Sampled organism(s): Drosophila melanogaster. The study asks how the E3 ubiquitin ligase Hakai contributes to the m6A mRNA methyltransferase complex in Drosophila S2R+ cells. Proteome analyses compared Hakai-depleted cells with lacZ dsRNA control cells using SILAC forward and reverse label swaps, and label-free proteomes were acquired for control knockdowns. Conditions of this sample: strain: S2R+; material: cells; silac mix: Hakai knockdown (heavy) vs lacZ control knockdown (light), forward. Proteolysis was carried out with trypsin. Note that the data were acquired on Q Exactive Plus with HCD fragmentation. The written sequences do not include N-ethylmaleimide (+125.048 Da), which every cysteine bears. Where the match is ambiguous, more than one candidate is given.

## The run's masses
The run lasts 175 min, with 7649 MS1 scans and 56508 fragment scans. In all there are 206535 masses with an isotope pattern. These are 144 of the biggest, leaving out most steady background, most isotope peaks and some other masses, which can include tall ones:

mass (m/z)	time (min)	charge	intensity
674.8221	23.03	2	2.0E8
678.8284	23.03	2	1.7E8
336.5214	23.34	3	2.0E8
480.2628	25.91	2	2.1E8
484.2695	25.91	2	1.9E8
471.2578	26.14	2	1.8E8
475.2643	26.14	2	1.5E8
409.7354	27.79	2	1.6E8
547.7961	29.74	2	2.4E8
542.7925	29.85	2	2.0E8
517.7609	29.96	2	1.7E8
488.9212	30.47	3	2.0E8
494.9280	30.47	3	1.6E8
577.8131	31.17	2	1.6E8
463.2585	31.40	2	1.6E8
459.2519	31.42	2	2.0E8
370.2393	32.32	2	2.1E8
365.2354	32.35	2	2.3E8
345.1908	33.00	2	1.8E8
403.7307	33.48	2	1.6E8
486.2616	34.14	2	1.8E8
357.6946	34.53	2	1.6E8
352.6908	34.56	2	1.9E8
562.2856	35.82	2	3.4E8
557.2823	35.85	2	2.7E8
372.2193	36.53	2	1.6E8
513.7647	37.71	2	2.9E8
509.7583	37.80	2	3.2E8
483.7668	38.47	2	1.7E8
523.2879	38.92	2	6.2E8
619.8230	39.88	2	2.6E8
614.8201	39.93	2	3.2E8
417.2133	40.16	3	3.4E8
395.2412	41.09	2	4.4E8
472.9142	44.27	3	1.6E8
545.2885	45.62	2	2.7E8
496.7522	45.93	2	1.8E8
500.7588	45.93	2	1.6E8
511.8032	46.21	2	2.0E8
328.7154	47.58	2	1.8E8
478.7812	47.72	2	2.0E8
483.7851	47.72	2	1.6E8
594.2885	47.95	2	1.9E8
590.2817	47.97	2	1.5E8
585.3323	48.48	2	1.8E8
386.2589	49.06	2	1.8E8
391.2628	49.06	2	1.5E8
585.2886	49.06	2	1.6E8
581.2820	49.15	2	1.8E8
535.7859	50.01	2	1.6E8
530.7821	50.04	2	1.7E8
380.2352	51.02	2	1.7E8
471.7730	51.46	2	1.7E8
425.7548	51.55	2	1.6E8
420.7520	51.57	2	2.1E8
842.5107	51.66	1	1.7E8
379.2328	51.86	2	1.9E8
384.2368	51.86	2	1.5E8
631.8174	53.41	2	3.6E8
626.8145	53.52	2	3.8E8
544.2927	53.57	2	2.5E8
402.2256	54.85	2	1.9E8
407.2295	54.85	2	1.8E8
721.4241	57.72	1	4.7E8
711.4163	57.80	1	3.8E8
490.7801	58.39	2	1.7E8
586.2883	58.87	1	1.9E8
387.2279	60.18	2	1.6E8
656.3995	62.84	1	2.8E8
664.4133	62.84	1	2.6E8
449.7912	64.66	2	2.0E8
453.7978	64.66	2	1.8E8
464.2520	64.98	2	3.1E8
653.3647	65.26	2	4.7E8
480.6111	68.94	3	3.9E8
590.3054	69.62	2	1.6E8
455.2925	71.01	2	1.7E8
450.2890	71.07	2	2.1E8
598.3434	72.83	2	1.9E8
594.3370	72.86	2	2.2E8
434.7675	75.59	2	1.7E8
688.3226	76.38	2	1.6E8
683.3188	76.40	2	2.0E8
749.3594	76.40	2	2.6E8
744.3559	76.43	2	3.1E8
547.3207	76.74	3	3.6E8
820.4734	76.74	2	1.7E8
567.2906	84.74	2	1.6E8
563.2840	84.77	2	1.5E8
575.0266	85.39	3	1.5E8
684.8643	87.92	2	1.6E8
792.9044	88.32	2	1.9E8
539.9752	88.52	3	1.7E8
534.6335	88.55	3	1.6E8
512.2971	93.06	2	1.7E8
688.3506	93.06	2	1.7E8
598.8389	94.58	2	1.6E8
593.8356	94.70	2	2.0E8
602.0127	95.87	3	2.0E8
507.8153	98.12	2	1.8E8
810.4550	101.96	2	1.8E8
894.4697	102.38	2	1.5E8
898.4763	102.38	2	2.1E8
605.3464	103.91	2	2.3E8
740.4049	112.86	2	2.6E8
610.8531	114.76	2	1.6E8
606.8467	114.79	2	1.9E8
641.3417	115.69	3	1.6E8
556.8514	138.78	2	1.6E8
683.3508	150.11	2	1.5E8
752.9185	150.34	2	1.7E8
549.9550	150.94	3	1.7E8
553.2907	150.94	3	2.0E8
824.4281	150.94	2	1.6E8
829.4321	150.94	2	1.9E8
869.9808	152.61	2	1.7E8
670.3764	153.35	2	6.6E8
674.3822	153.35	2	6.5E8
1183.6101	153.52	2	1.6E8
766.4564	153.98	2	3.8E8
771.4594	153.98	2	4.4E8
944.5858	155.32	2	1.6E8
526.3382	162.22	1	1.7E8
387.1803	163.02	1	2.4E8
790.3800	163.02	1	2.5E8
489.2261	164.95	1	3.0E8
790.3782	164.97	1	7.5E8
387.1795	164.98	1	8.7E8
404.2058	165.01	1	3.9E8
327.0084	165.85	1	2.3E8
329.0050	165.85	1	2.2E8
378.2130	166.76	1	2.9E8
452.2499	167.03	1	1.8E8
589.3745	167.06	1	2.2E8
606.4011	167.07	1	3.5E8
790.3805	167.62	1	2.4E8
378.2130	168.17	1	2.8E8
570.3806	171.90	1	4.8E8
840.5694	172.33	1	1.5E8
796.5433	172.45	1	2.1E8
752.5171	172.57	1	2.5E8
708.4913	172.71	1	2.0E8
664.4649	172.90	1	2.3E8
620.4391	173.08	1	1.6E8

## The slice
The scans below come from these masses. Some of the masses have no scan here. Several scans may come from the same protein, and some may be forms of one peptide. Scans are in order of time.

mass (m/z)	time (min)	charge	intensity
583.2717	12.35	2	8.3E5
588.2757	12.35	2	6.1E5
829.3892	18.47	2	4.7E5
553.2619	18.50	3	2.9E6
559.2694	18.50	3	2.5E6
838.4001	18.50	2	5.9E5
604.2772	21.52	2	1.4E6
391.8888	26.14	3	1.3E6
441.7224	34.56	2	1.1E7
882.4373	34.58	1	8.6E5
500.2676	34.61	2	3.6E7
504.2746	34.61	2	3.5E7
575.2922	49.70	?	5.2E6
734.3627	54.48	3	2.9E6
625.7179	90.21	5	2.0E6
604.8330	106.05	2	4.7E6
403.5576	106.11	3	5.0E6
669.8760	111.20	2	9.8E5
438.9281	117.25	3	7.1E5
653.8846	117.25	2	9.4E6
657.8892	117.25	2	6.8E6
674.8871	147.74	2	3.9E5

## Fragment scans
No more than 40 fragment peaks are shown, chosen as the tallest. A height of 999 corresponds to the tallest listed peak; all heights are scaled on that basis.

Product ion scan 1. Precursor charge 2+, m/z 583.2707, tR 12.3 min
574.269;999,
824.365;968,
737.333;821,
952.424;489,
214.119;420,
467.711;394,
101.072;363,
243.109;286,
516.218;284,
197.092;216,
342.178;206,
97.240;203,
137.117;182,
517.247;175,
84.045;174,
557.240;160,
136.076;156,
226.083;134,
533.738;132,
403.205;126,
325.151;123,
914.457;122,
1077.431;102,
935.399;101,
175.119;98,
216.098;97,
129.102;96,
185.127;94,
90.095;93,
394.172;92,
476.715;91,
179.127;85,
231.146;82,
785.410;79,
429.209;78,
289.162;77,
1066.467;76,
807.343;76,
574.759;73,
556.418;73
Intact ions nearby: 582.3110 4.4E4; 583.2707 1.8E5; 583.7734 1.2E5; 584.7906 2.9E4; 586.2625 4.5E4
Suggested sequence: VNQSYGNNNR [almost certain, 99%]
From: Apoptosis inhibitor 5 homolog (cass, Q9V431)
Matched peaks:
y5 574.27
y7 824.37
y6 737.33
y8 952.42
b2 214.12
y8-H2O^2 467.71
Imm-Q 101.07
internal NQ 243.11
b2-NH3 197.09
b3 342.18
y4 517.25
Imm-Q-NH3 84.05
y5-NH3 557.24
Imm-Y 136.08
y9^2 533.74
y3 403.21
b3-NH3 325.15
y8-NH3 935.40
y1 175.12
internal QS 216.10
y8^2 476.72
b4 429.21
y2 289.16
y9 1066.47
y7-NH3 807.34
prec-NH3^2 574.76

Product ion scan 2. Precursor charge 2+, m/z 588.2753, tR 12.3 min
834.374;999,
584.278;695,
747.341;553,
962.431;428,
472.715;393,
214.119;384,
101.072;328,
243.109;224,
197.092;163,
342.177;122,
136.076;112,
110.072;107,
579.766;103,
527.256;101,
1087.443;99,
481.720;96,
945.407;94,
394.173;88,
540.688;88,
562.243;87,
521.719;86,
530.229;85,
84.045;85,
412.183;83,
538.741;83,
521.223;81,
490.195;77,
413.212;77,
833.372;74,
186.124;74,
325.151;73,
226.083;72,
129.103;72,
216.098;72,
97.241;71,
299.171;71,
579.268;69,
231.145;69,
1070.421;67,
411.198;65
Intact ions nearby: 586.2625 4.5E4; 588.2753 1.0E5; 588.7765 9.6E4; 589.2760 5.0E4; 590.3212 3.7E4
Compared with scan 1, the neutral mass is about 10.01 Da heavier. The peaks in common include that scan's b2 and b3. Moved by the same mass: scan 1's y2 to 299.17, y3 to 413.21, y4 to 527.26, y5 to 584.28, y6 to 747.34.
Suggested sequence: VNQSYGNNNR(+10.01) [almost certain, 99%]
From: Apoptosis inhibitor 5 homolog (cass, Q9V431)
Matched peaks:
y7 834.37
y5 584.28
y6 747.34
y8 962.43
y8-H2O^2 472.72
b2 214.12
Imm-Q 101.07
internal NQ 243.11
b2-NH3 197.09
b3 342.18
Imm-Y 136.08
prec-NH3^2 579.77
y4 527.26
y8^2 481.72
y8-NH3 945.41
y9-NH3^2 530.23
Imm-Q-NH3 84.05
b4-NH3 412.18
y9^2 538.74
y3 413.21
a2 186.12
b3-NH3 325.15
internal QS 216.10
y2 299.17
prec-H2O^2 579.27
b4-H2O 411.20

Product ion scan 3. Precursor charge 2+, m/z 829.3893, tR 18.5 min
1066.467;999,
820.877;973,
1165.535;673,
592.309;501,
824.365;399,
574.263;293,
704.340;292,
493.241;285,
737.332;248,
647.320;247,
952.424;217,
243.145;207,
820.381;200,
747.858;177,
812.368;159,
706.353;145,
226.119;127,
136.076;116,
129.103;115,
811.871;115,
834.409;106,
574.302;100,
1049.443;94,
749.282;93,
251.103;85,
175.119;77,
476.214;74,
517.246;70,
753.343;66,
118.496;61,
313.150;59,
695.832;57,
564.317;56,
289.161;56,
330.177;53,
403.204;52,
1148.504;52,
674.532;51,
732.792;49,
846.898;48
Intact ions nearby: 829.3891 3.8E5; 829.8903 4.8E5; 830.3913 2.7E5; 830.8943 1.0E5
Compared with scan 1, this peptide measures about 492.24 Da heavier. Shared peaks include scan 1's y1, y2, y3, y4, y6, y7, y8 and y9. Moved by the same mass: scan 1's b2 to 706.35 (b6 here), b3 to 834.41 (b7 here).
Suggested sequence: YSNKVNQSYGNNNR [almost certain, 99%]
From: Apoptosis inhibitor 5 homolog (cass, Q9V431)
Matched peaks:
y9 1066.47
prec-NH3^2 820.88
y10 1165.54
b5 592.31
y7 824.37
y12^2 704.34
b4 493.24
y6 737.33
y11^2 647.32
y8 952.42
internal NK 243.15
prec-H2O^2 820.38
y13^2 747.86
b6 706.35
Imm-Y 136.08
b7 834.41
b5-H2O 574.30
y9-NH3 1049.44
b2 251.10
y1 175.12
b4-NH3 476.21
y4 517.25
y12-NH3^2 695.83
a5 564.32
y2 289.16
internal SNK 330.18
y3 403.20
y10-NH3 1148.50

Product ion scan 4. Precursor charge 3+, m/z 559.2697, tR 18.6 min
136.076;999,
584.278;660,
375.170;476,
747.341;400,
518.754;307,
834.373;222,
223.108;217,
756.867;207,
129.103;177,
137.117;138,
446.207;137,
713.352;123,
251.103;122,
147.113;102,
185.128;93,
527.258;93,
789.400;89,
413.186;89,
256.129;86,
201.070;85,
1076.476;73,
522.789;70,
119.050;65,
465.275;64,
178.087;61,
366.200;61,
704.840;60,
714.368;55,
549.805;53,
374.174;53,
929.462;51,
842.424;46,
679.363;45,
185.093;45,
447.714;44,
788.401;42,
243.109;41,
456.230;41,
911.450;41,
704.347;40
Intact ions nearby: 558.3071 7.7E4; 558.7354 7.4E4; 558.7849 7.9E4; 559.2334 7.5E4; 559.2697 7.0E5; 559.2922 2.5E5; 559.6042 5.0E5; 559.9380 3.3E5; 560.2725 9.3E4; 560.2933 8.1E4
Relative to scan 3, this peptide measures about 18.02 Da heavier. Shared peaks include that scan's b2. Shifted by that mass, divided by the ion's charge: scan 3's y12^2 to 713.35, y13^2 to 756.87.
Suggested sequence: YSNK(+8.01)VNQSYGNNNR(+10.01) [almost certain, 99%]
From: Apoptosis inhibitor 5 homolog (cass, Q9V431)
Matched peaks:
Imm-Y 136.08
y5 584.28
y6 747.34
y7 834.37
a2 223.11
y13^2 756.87
y12^2 713.35
b2 251.10
y1 185.13
y4 527.26
y9 1076.48
y12-NH3^2 704.84
b6 714.37
y6^2 374.17
b8 929.46
b7 842.42
internal NQ 243.11
b8-H2O^2 456.23
b8-H2O 911.45
y12-H2O^2 704.35

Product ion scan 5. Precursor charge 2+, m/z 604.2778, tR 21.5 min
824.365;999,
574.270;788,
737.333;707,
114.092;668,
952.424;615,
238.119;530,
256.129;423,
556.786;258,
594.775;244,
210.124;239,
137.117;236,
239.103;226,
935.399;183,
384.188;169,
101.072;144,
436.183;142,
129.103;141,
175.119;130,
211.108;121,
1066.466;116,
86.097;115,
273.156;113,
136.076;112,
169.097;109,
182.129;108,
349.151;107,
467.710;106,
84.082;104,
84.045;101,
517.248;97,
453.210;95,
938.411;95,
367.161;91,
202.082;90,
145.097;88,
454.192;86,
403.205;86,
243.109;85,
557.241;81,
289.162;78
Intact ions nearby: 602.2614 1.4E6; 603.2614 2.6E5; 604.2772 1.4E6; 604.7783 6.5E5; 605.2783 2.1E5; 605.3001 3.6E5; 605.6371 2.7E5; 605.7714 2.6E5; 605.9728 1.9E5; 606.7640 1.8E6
Against scan 1, the neutral mass is about 42.01 Da heavier. The peaks in common include that scan's y2, y3, y4, y5, y6, y7, y8 and y9. Moved by the same mass: scan 1's b2 to 256.13, b3 to 384.19.
Suggested sequence: (+42.01)-VNQSYGNNNR [more likely than not, 75%]
From: Apoptosis inhibitor 5 homolog (cass, Q9V431), if the peptide is right
Matched peaks:
y7 824.37
y5 574.27
y6 737.33
a1 114.09
y8 952.42
b2-H2O 238.12
b2 256.13
b2-NH3 239.10
y8-NH3 935.40
b3 384.19
Imm-Q 101.07
internal QSYG 436.18
y1 175.12
y9 1066.47
Imm-Y 136.08
y8-H2O^2 467.71
Imm-Q-NH3 84.05
y4 517.25
b4-H2O 453.21
b3-NH3 367.16
b4-NH3 454.19
y3 403.21
internal NQ 243.11
y5-NH3 557.24
y2 289.16

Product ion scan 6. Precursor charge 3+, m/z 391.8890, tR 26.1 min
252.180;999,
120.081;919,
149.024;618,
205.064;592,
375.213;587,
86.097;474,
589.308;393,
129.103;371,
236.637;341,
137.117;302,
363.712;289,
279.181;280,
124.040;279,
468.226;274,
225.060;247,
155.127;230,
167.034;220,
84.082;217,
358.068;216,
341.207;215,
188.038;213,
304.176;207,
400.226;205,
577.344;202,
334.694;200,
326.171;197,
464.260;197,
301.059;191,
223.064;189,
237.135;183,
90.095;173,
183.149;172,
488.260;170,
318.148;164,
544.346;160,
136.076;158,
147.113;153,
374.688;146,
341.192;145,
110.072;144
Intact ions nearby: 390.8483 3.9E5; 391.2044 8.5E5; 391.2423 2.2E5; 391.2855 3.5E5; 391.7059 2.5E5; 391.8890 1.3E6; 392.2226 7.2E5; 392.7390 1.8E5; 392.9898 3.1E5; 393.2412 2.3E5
Suggested sequence: R(+10.01)HAPITFGEK(+8.01) [almost certain, 99%]
From: Apoptosis inhibitor 5 homolog (cass, Q9V431)
Matched peaks:
Imm-F 120.08
b3 375.21
Imm-L/I 86.10
y5 589.31
b4^2 236.64
y1-H2O 137.12
y1 155.13
b2 304.18
y7^2 400.23
b6-H2O^2 334.69
y4 488.26
y3 341.19
Imm-H 110.07

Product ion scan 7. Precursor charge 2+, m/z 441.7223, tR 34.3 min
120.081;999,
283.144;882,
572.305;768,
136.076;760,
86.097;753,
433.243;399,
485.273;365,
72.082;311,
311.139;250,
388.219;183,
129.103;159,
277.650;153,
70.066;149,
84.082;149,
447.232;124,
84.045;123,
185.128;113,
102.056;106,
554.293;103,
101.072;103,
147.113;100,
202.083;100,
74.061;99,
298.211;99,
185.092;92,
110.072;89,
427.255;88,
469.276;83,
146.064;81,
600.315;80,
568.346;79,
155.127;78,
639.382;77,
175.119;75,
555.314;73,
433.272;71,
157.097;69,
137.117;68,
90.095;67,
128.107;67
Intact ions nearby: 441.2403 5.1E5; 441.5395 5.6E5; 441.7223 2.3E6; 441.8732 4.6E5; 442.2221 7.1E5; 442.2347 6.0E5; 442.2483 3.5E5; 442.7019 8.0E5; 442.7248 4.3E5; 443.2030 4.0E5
Suggested sequence: FYSPPSGK [almost certain, 99%]
From: Apoptosis inhibitor 5 homolog (cass, Q9V431)
Matched peaks:
Imm-F 120.08
a2 283.14
y6 572.31
Imm-Y 136.08
y5 485.27
b2 311.14
y4 388.22
y1-H2O 129.10
y6-H2O^2 277.65
Imm-P 70.07
Imm-K-NH3 84.08
y6-H2O 554.29
y1 147.11
internal SP 185.09
internal SP-CO 157.10

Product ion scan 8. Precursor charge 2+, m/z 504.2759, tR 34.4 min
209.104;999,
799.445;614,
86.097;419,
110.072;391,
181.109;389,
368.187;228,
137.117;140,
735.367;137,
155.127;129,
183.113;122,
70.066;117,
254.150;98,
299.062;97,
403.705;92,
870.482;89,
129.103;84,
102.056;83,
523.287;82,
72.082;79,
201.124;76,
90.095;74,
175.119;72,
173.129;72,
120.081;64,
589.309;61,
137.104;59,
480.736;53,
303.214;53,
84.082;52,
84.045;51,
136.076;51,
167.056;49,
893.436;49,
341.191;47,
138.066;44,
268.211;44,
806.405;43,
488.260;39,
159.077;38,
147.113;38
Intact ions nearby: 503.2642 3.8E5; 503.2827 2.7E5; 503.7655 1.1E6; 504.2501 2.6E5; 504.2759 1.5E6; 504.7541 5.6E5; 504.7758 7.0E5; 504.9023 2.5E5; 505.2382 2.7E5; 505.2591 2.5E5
Against scan 6, the neutral mass is about 166.11 Da lighter. The peaks in common include that scan's y1, y3, y4 and y5. Moved by the same mass: that scan's b3 to 209.10 (b2 here).
Suggested sequence: HAPITFGEK(+8.01) [almost certain, 99%]
From: Apoptosis inhibitor 5 homolog (cass, Q9V431)
Matched peaks:
b2 209.10
y7 799.45
Imm-L/I 86.10
Imm-H 110.07
a2 181.11
y1-H2O 137.12
y1 155.13
Imm-P 70.07
y8 870.48
Imm-E 102.06
Imm-F 120.08
y5 589.31
Imm-E-H2O 84.05
y3 341.19
y4 488.26

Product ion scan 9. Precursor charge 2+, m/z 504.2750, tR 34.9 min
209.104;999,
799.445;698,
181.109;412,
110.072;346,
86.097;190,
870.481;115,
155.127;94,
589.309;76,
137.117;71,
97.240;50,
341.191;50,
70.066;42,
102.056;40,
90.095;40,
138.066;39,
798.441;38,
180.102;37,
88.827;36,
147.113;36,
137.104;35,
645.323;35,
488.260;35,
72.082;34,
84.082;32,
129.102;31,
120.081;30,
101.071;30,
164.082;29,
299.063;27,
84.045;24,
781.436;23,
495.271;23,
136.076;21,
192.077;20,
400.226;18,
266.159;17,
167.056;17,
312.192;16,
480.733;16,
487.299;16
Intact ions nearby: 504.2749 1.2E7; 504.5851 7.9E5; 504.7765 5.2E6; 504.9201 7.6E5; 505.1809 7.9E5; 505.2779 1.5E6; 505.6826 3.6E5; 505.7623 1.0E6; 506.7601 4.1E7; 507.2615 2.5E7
The same precursor as scan 8 and at about the same time. Recurring here: scan 8's b2, y1, y3, y4, y5, y7 and y8.
Suggested sequence: HAPITFGEK(+8.01) [almost certain, 99%]
From: Apoptosis inhibitor 5 homolog (cass, Q9V431)
Matched peaks:
b2 209.10
y7 799.45
a2 181.11
Imm-H 110.07
Imm-L/I 86.10
y8 870.48
y1 155.13
y5 589.31
y1-H2O 137.12
y3 341.19
Imm-P 70.07
Imm-E 102.06
internal PITFGE 645.32
y4 488.26
Imm-F 120.08
Imm-E-H2O 84.05
y7-H2O 781.44
prec-H2O^2 495.27
y7^2 400.23
y2-H2O 266.16
internal PIT 312.19

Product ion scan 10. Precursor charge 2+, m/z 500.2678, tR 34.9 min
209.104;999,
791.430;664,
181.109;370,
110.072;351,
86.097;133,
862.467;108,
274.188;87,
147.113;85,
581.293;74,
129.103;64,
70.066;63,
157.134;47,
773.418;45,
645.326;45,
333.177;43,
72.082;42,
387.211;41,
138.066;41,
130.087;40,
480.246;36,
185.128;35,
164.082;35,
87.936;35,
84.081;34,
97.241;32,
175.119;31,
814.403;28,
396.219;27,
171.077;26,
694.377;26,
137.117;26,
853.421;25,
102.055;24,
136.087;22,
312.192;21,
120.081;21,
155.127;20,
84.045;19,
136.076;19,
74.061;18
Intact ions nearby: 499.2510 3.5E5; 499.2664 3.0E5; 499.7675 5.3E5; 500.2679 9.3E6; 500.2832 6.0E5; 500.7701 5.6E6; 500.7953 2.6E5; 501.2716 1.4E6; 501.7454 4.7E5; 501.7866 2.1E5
Compared with scan 9, the neutral mass is about 8.01 Da lighter. Recurring here: that scan's b2. Shifted by that mass: scan 9's y1 to 147.11, y3 to 333.18, y4 to 480.25, y5 to 581.29, y7 to 791.43.
Suggested sequence: HAPITFGEK [almost certain, 99%]
From: Apoptosis inhibitor 5 homolog (cass, Q9V431)
Matched peaks:
b2 209.10
y7 791.43
a2 181.11
Imm-H 110.07
Imm-L/I 86.10
y8 862.47
y1 147.11
y5 581.29
y1-H2O 129.10
Imm-P 70.07
y7-H2O 773.42
internal PITFGE 645.33
y3 333.18
y7-H2O^2 387.21
y1-NH3 130.09
y4 480.25
Imm-K-NH3 84.08
y7^2 396.22
y6 694.38
b8 853.42
Imm-E 102.06
internal PIT 312.19
Imm-F 120.08
Imm-E-H2O 84.05
Imm-T 74.06

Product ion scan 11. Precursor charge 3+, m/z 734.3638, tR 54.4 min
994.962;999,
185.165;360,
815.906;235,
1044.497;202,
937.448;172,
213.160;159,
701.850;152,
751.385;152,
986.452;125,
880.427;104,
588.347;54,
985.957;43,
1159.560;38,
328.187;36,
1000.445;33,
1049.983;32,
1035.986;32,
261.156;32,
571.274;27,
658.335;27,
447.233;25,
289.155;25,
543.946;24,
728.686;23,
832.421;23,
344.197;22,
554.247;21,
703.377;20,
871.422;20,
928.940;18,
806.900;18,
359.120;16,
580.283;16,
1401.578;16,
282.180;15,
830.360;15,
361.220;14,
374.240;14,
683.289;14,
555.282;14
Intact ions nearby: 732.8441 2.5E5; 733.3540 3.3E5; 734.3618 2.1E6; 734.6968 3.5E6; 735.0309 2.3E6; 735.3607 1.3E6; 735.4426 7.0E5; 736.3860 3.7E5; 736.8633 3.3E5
Suggested sequence: IVDNEEVSRPTEEDQVVSR [almost certain, 99%]
From: Lysosomal dipeptide transporter MFSD1 (mrva, Q9VS47)
Matched peaks:
y17^2 994.96
a2 185.17
y14^2 815.91
y18^2 1044.50
y16^2 937.45
b2 213.16
y12^2 701.85
y13^2 751.39
y17-NH3^2 986.45
y15^2 880.43
y5 588.35
y17-H2O^2 985.96
y10 1159.56
b3 328.19
y18-NH3^2 1035.99
b5 571.27
y11^2 658.34
prec-NH3^3 728.69
y7 832.42
y3-NH3 344.20
b5-NH3 554.25
y6 703.38
y15-H2O^2 871.42
y16-NH3^2 928.94
y14-H2O^2 806.90
internal DNE 359.12
y10^2 580.28
y3 361.22
b6-NH3 683.29

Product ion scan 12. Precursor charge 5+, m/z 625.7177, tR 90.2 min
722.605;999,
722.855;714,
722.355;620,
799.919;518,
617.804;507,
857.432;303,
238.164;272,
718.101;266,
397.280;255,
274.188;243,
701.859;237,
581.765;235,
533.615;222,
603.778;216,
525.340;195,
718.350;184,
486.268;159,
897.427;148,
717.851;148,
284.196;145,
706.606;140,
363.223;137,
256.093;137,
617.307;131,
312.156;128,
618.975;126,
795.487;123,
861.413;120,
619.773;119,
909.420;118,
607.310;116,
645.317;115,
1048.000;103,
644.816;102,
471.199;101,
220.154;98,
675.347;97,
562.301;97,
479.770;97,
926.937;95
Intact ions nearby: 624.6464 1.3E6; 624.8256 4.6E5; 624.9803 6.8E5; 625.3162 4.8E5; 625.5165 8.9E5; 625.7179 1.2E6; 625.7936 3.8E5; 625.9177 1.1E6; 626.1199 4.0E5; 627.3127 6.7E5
Suggested sequence: no peptide assigned

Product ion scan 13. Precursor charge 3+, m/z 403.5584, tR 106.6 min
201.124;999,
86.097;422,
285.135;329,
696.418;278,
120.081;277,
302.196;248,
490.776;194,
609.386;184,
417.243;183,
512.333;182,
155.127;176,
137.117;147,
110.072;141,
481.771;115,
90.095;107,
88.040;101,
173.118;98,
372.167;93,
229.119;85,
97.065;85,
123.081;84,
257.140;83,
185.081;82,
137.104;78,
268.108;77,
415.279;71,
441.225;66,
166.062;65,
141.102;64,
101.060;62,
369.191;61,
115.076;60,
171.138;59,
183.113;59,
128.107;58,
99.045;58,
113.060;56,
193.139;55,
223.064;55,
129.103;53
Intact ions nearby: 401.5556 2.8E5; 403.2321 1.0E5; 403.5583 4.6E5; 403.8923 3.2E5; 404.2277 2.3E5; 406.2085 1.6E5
Suggested sequence: DLFHSPPIFK(+8.01) [almost certain, 99%]
From: Apoptosis inhibitor 5 homolog (cass, Q9V431)
Matched peaks:
a2 201.12
Imm-L/I 86.10
internal FH 285.14
y6 696.42
Imm-F 120.08
y2 302.20
y8^2 490.78
y5 609.39
y7^2 417.24
y4 512.33
y1 155.13
y1-H2O 137.12
Imm-H 110.07
y8-H2O^2 481.77
a1 88.04
internal FHS 372.17
b2 229.12
internal FH-CO 257.14
y3 415.28

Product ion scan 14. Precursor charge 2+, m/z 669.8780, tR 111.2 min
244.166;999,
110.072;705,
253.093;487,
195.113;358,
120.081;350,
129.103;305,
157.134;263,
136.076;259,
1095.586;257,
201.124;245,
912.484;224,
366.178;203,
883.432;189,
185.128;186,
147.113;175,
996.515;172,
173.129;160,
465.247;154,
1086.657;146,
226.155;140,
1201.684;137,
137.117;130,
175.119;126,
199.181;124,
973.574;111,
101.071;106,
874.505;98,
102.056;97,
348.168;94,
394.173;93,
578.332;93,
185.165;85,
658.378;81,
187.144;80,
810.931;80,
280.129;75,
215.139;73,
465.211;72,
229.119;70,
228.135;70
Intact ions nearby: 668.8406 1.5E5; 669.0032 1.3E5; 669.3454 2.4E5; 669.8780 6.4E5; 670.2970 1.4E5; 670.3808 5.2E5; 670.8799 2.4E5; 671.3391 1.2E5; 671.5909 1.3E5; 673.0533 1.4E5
Suggested sequence: HDIVLSW(+31.99)IVPK [highly likely, 85%]
From: Apoptosis inhibitor 5 homolog (cass, Q9V431)
Matched peaks:
y2 244.17
Imm-H 110.07
b2 253.09
y1-H2O 129.10
b9 1095.59
internal LS 201.12
b3 366.18
b7 883.43
y1 147.11
b8 996.52
internal LS-CO 173.13
b4 465.25
y9 1086.66
y2-H2O 226.16
y10 1201.68
y8 973.57
y7 874.51
b3-H2O 348.17
b5 578.33
internal DI 229.12

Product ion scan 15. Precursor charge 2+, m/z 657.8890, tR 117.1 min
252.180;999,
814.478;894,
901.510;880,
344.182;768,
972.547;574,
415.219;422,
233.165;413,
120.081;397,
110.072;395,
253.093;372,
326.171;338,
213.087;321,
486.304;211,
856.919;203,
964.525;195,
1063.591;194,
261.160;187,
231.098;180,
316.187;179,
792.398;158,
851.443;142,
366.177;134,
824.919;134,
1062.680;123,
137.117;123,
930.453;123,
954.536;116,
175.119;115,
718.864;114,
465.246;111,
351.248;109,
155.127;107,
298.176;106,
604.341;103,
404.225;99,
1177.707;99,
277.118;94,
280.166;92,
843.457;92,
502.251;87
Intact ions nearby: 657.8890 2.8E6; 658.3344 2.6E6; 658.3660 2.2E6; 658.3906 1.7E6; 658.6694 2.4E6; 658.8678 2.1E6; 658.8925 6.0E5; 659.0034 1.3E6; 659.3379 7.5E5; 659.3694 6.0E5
Compared with scan 14, the neutral mass is about 23.98 Da lighter. Shared peaks include scan 14's b2, b3 and b4. Moved by the same mass: that scan's y9 to 1062.68, y10 to 1177.71.
Suggested sequence: HDIVLSWIVPK(+8.01) [almost certain, 99%]
From: Apoptosis inhibitor 5 homolog (cass, Q9V431)
Matched peaks:
y2 252.18
Imm-H 110.07
b2 253.09
b8 964.53
b9 1063.59
b7 851.44
b3 366.18
y9 1062.68
y1-H2O 137.12
b4 465.25
y3 351.25
y1 155.13
y10 1177.71

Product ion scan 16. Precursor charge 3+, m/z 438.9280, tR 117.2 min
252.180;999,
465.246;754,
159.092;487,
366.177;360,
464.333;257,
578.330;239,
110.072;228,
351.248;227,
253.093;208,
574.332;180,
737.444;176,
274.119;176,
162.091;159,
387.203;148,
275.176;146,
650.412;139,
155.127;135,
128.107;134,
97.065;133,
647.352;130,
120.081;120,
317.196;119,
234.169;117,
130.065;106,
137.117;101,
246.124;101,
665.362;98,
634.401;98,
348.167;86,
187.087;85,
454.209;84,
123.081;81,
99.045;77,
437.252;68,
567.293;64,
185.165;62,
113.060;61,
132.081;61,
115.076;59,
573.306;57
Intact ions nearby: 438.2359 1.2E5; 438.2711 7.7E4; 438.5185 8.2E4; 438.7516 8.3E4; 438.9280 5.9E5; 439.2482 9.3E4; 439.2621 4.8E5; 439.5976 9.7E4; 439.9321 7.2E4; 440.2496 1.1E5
Same neutral mass as scan 15, in a different charge state and at about the same time. Shared peaks include scan 15's b2, b3, b4, y1, y2 and y3.
Suggested sequence: HDIVLSWIVPK(+8.01) [almost certain, 99%]
From: Apoptosis inhibitor 5 homolog (cass, Q9V431)
Matched peaks:
y2 252.18
b4 465.25
Imm-W 159.09
b3 366.18
y4 464.33
b5 578.33
Imm-H 110.07
y3 351.25
b2 253.09
y6 737.44
internal SW 274.12
internal LSW 387.20
y5 650.41
y1 155.13
b6-H2O 647.35
y5-NH3^2 317.20
y2-H2O 234.17
y1-H2O 137.12
internal SW-CO 246.12
b6 665.36
b3-H2O 348.17
a4 437.25

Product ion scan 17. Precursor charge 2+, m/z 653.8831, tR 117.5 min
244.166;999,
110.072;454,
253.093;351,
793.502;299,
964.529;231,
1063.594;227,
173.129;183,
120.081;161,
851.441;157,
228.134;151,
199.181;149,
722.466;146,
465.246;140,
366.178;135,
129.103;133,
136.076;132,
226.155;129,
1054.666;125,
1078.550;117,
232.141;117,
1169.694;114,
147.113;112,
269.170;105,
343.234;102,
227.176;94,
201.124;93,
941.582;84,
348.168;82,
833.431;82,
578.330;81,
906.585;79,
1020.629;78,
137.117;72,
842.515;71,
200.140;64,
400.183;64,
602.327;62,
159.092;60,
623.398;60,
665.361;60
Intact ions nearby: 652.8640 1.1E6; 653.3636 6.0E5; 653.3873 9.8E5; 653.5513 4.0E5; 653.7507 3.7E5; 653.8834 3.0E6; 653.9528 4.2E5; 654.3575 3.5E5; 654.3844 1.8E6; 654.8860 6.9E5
Compared with scan 16, this peptide measures about 8.01 Da lighter. Shared peaks include scan 16's b2, b3, b4, b5 and b6. Moved by the same mass: that scan's y1 to 147.11, y2 to 244.17, y3 to 343.23.
Suggested sequence: HDIVLSWIVPK [almost certain, 99%]
From: Apoptosis inhibitor 5 homolog (cass, Q9V431)
Matched peaks:
y2 244.17
Imm-H 110.07
b2 253.09
b8 964.53
b9 1063.59
internal LS-CO 173.13
b7 851.44
b4 465.25
b3 366.18
y1-H2O 129.10
y2-H2O 226.16
y9 1054.67
y10 1169.69
y1 147.11
y3 343.23
internal LS 201.12
y8 941.58
b3-H2O 348.17
b7-H2O 833.43
b5 578.33
y7 842.52
Imm-W 159.09
b6 665.36

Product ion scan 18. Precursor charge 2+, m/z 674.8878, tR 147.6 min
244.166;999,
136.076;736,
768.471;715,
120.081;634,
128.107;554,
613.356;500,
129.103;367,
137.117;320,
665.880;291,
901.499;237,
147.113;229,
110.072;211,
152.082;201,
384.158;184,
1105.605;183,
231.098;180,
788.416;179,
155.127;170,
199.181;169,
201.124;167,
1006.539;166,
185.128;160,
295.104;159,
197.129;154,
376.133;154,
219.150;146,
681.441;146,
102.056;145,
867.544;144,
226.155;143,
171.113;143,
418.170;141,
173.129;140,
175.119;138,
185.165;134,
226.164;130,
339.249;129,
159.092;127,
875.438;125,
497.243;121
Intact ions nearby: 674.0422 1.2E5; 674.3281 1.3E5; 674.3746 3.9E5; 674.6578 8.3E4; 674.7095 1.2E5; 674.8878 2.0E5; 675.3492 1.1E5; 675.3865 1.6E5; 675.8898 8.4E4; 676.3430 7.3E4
Suggested sequence: (+42.01)-HDIVLSWIVPK [less likely, 30%]
From: Apoptosis inhibitor 5 homolog (cass, Q9V431), if the peptide is right
Matched peaks:
y2 244.17
y1-H2O 129.10
prec-H2O^2 665.88
y1 147.11
Imm-H 110.07
a1 152.08
b9 1105.61
b8 1006.54
b2 295.10
y2-H2O 226.16
Imm-W 159.09
b7-H2O 875.44

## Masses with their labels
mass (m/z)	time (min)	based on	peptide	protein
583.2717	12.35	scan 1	VNQSYGNNNR	cass
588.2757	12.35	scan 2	VNQSYGNNNR(+10.01)	cass
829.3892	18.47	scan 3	YSNKVNQSYGNNNR	cass
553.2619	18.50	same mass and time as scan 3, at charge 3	YSNKVNQSYGNNNR	cass
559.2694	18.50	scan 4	YSNK(+8.01)VNQSYGNNNR(+10.01)	cass
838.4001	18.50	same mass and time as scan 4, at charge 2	YSNK(+8.01)VNQSYGNNNR(+10.01)	cass
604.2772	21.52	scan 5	(+42.01)-VNQSYGNNNR (uncertain)	cass, if the peptide is right
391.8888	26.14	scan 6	R(+10.01)HAPITFGEK(+8.01)	cass
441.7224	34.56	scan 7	FYSPPSGK	cass
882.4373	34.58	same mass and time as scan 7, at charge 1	FYSPPSGK	cass
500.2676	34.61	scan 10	HAPITFGEK	cass
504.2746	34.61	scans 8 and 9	HAPITFGEK(+8.01)	cass
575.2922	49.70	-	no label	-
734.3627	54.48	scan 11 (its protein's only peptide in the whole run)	IVDNEEVSRPTEEDQVVSR	mrva (rests on one peptide)
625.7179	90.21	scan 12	no label	-
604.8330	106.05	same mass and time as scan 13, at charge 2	DLFHSPPIFK(+8.01)	cass
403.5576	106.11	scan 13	DLFHSPPIFK(+8.01)	cass
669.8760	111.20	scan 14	HDIVLSW(+31.99)IVPK	cass
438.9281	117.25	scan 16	HDIVLSWIVPK(+8.01)	cass
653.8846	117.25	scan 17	HDIVLSWIVPK	cass
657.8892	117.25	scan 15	HDIVLSWIVPK(+8.01)	cass
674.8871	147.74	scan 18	(+42.01)-HDIVLSWIVPK (only a guess)	cass, if the peptide is right

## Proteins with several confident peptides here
- Scans 1, 2, 3, 4, 6, 7, 8, 9, 10, 13, 14, 15, 16 and 17: 7 peptides of Apoptosis inhibitor 5 homolog (cass, Q9V431). These scans cover residues 431-451, 458-467 and 491-512 of its 536 residues. Scans 5 and 18 may belong here too.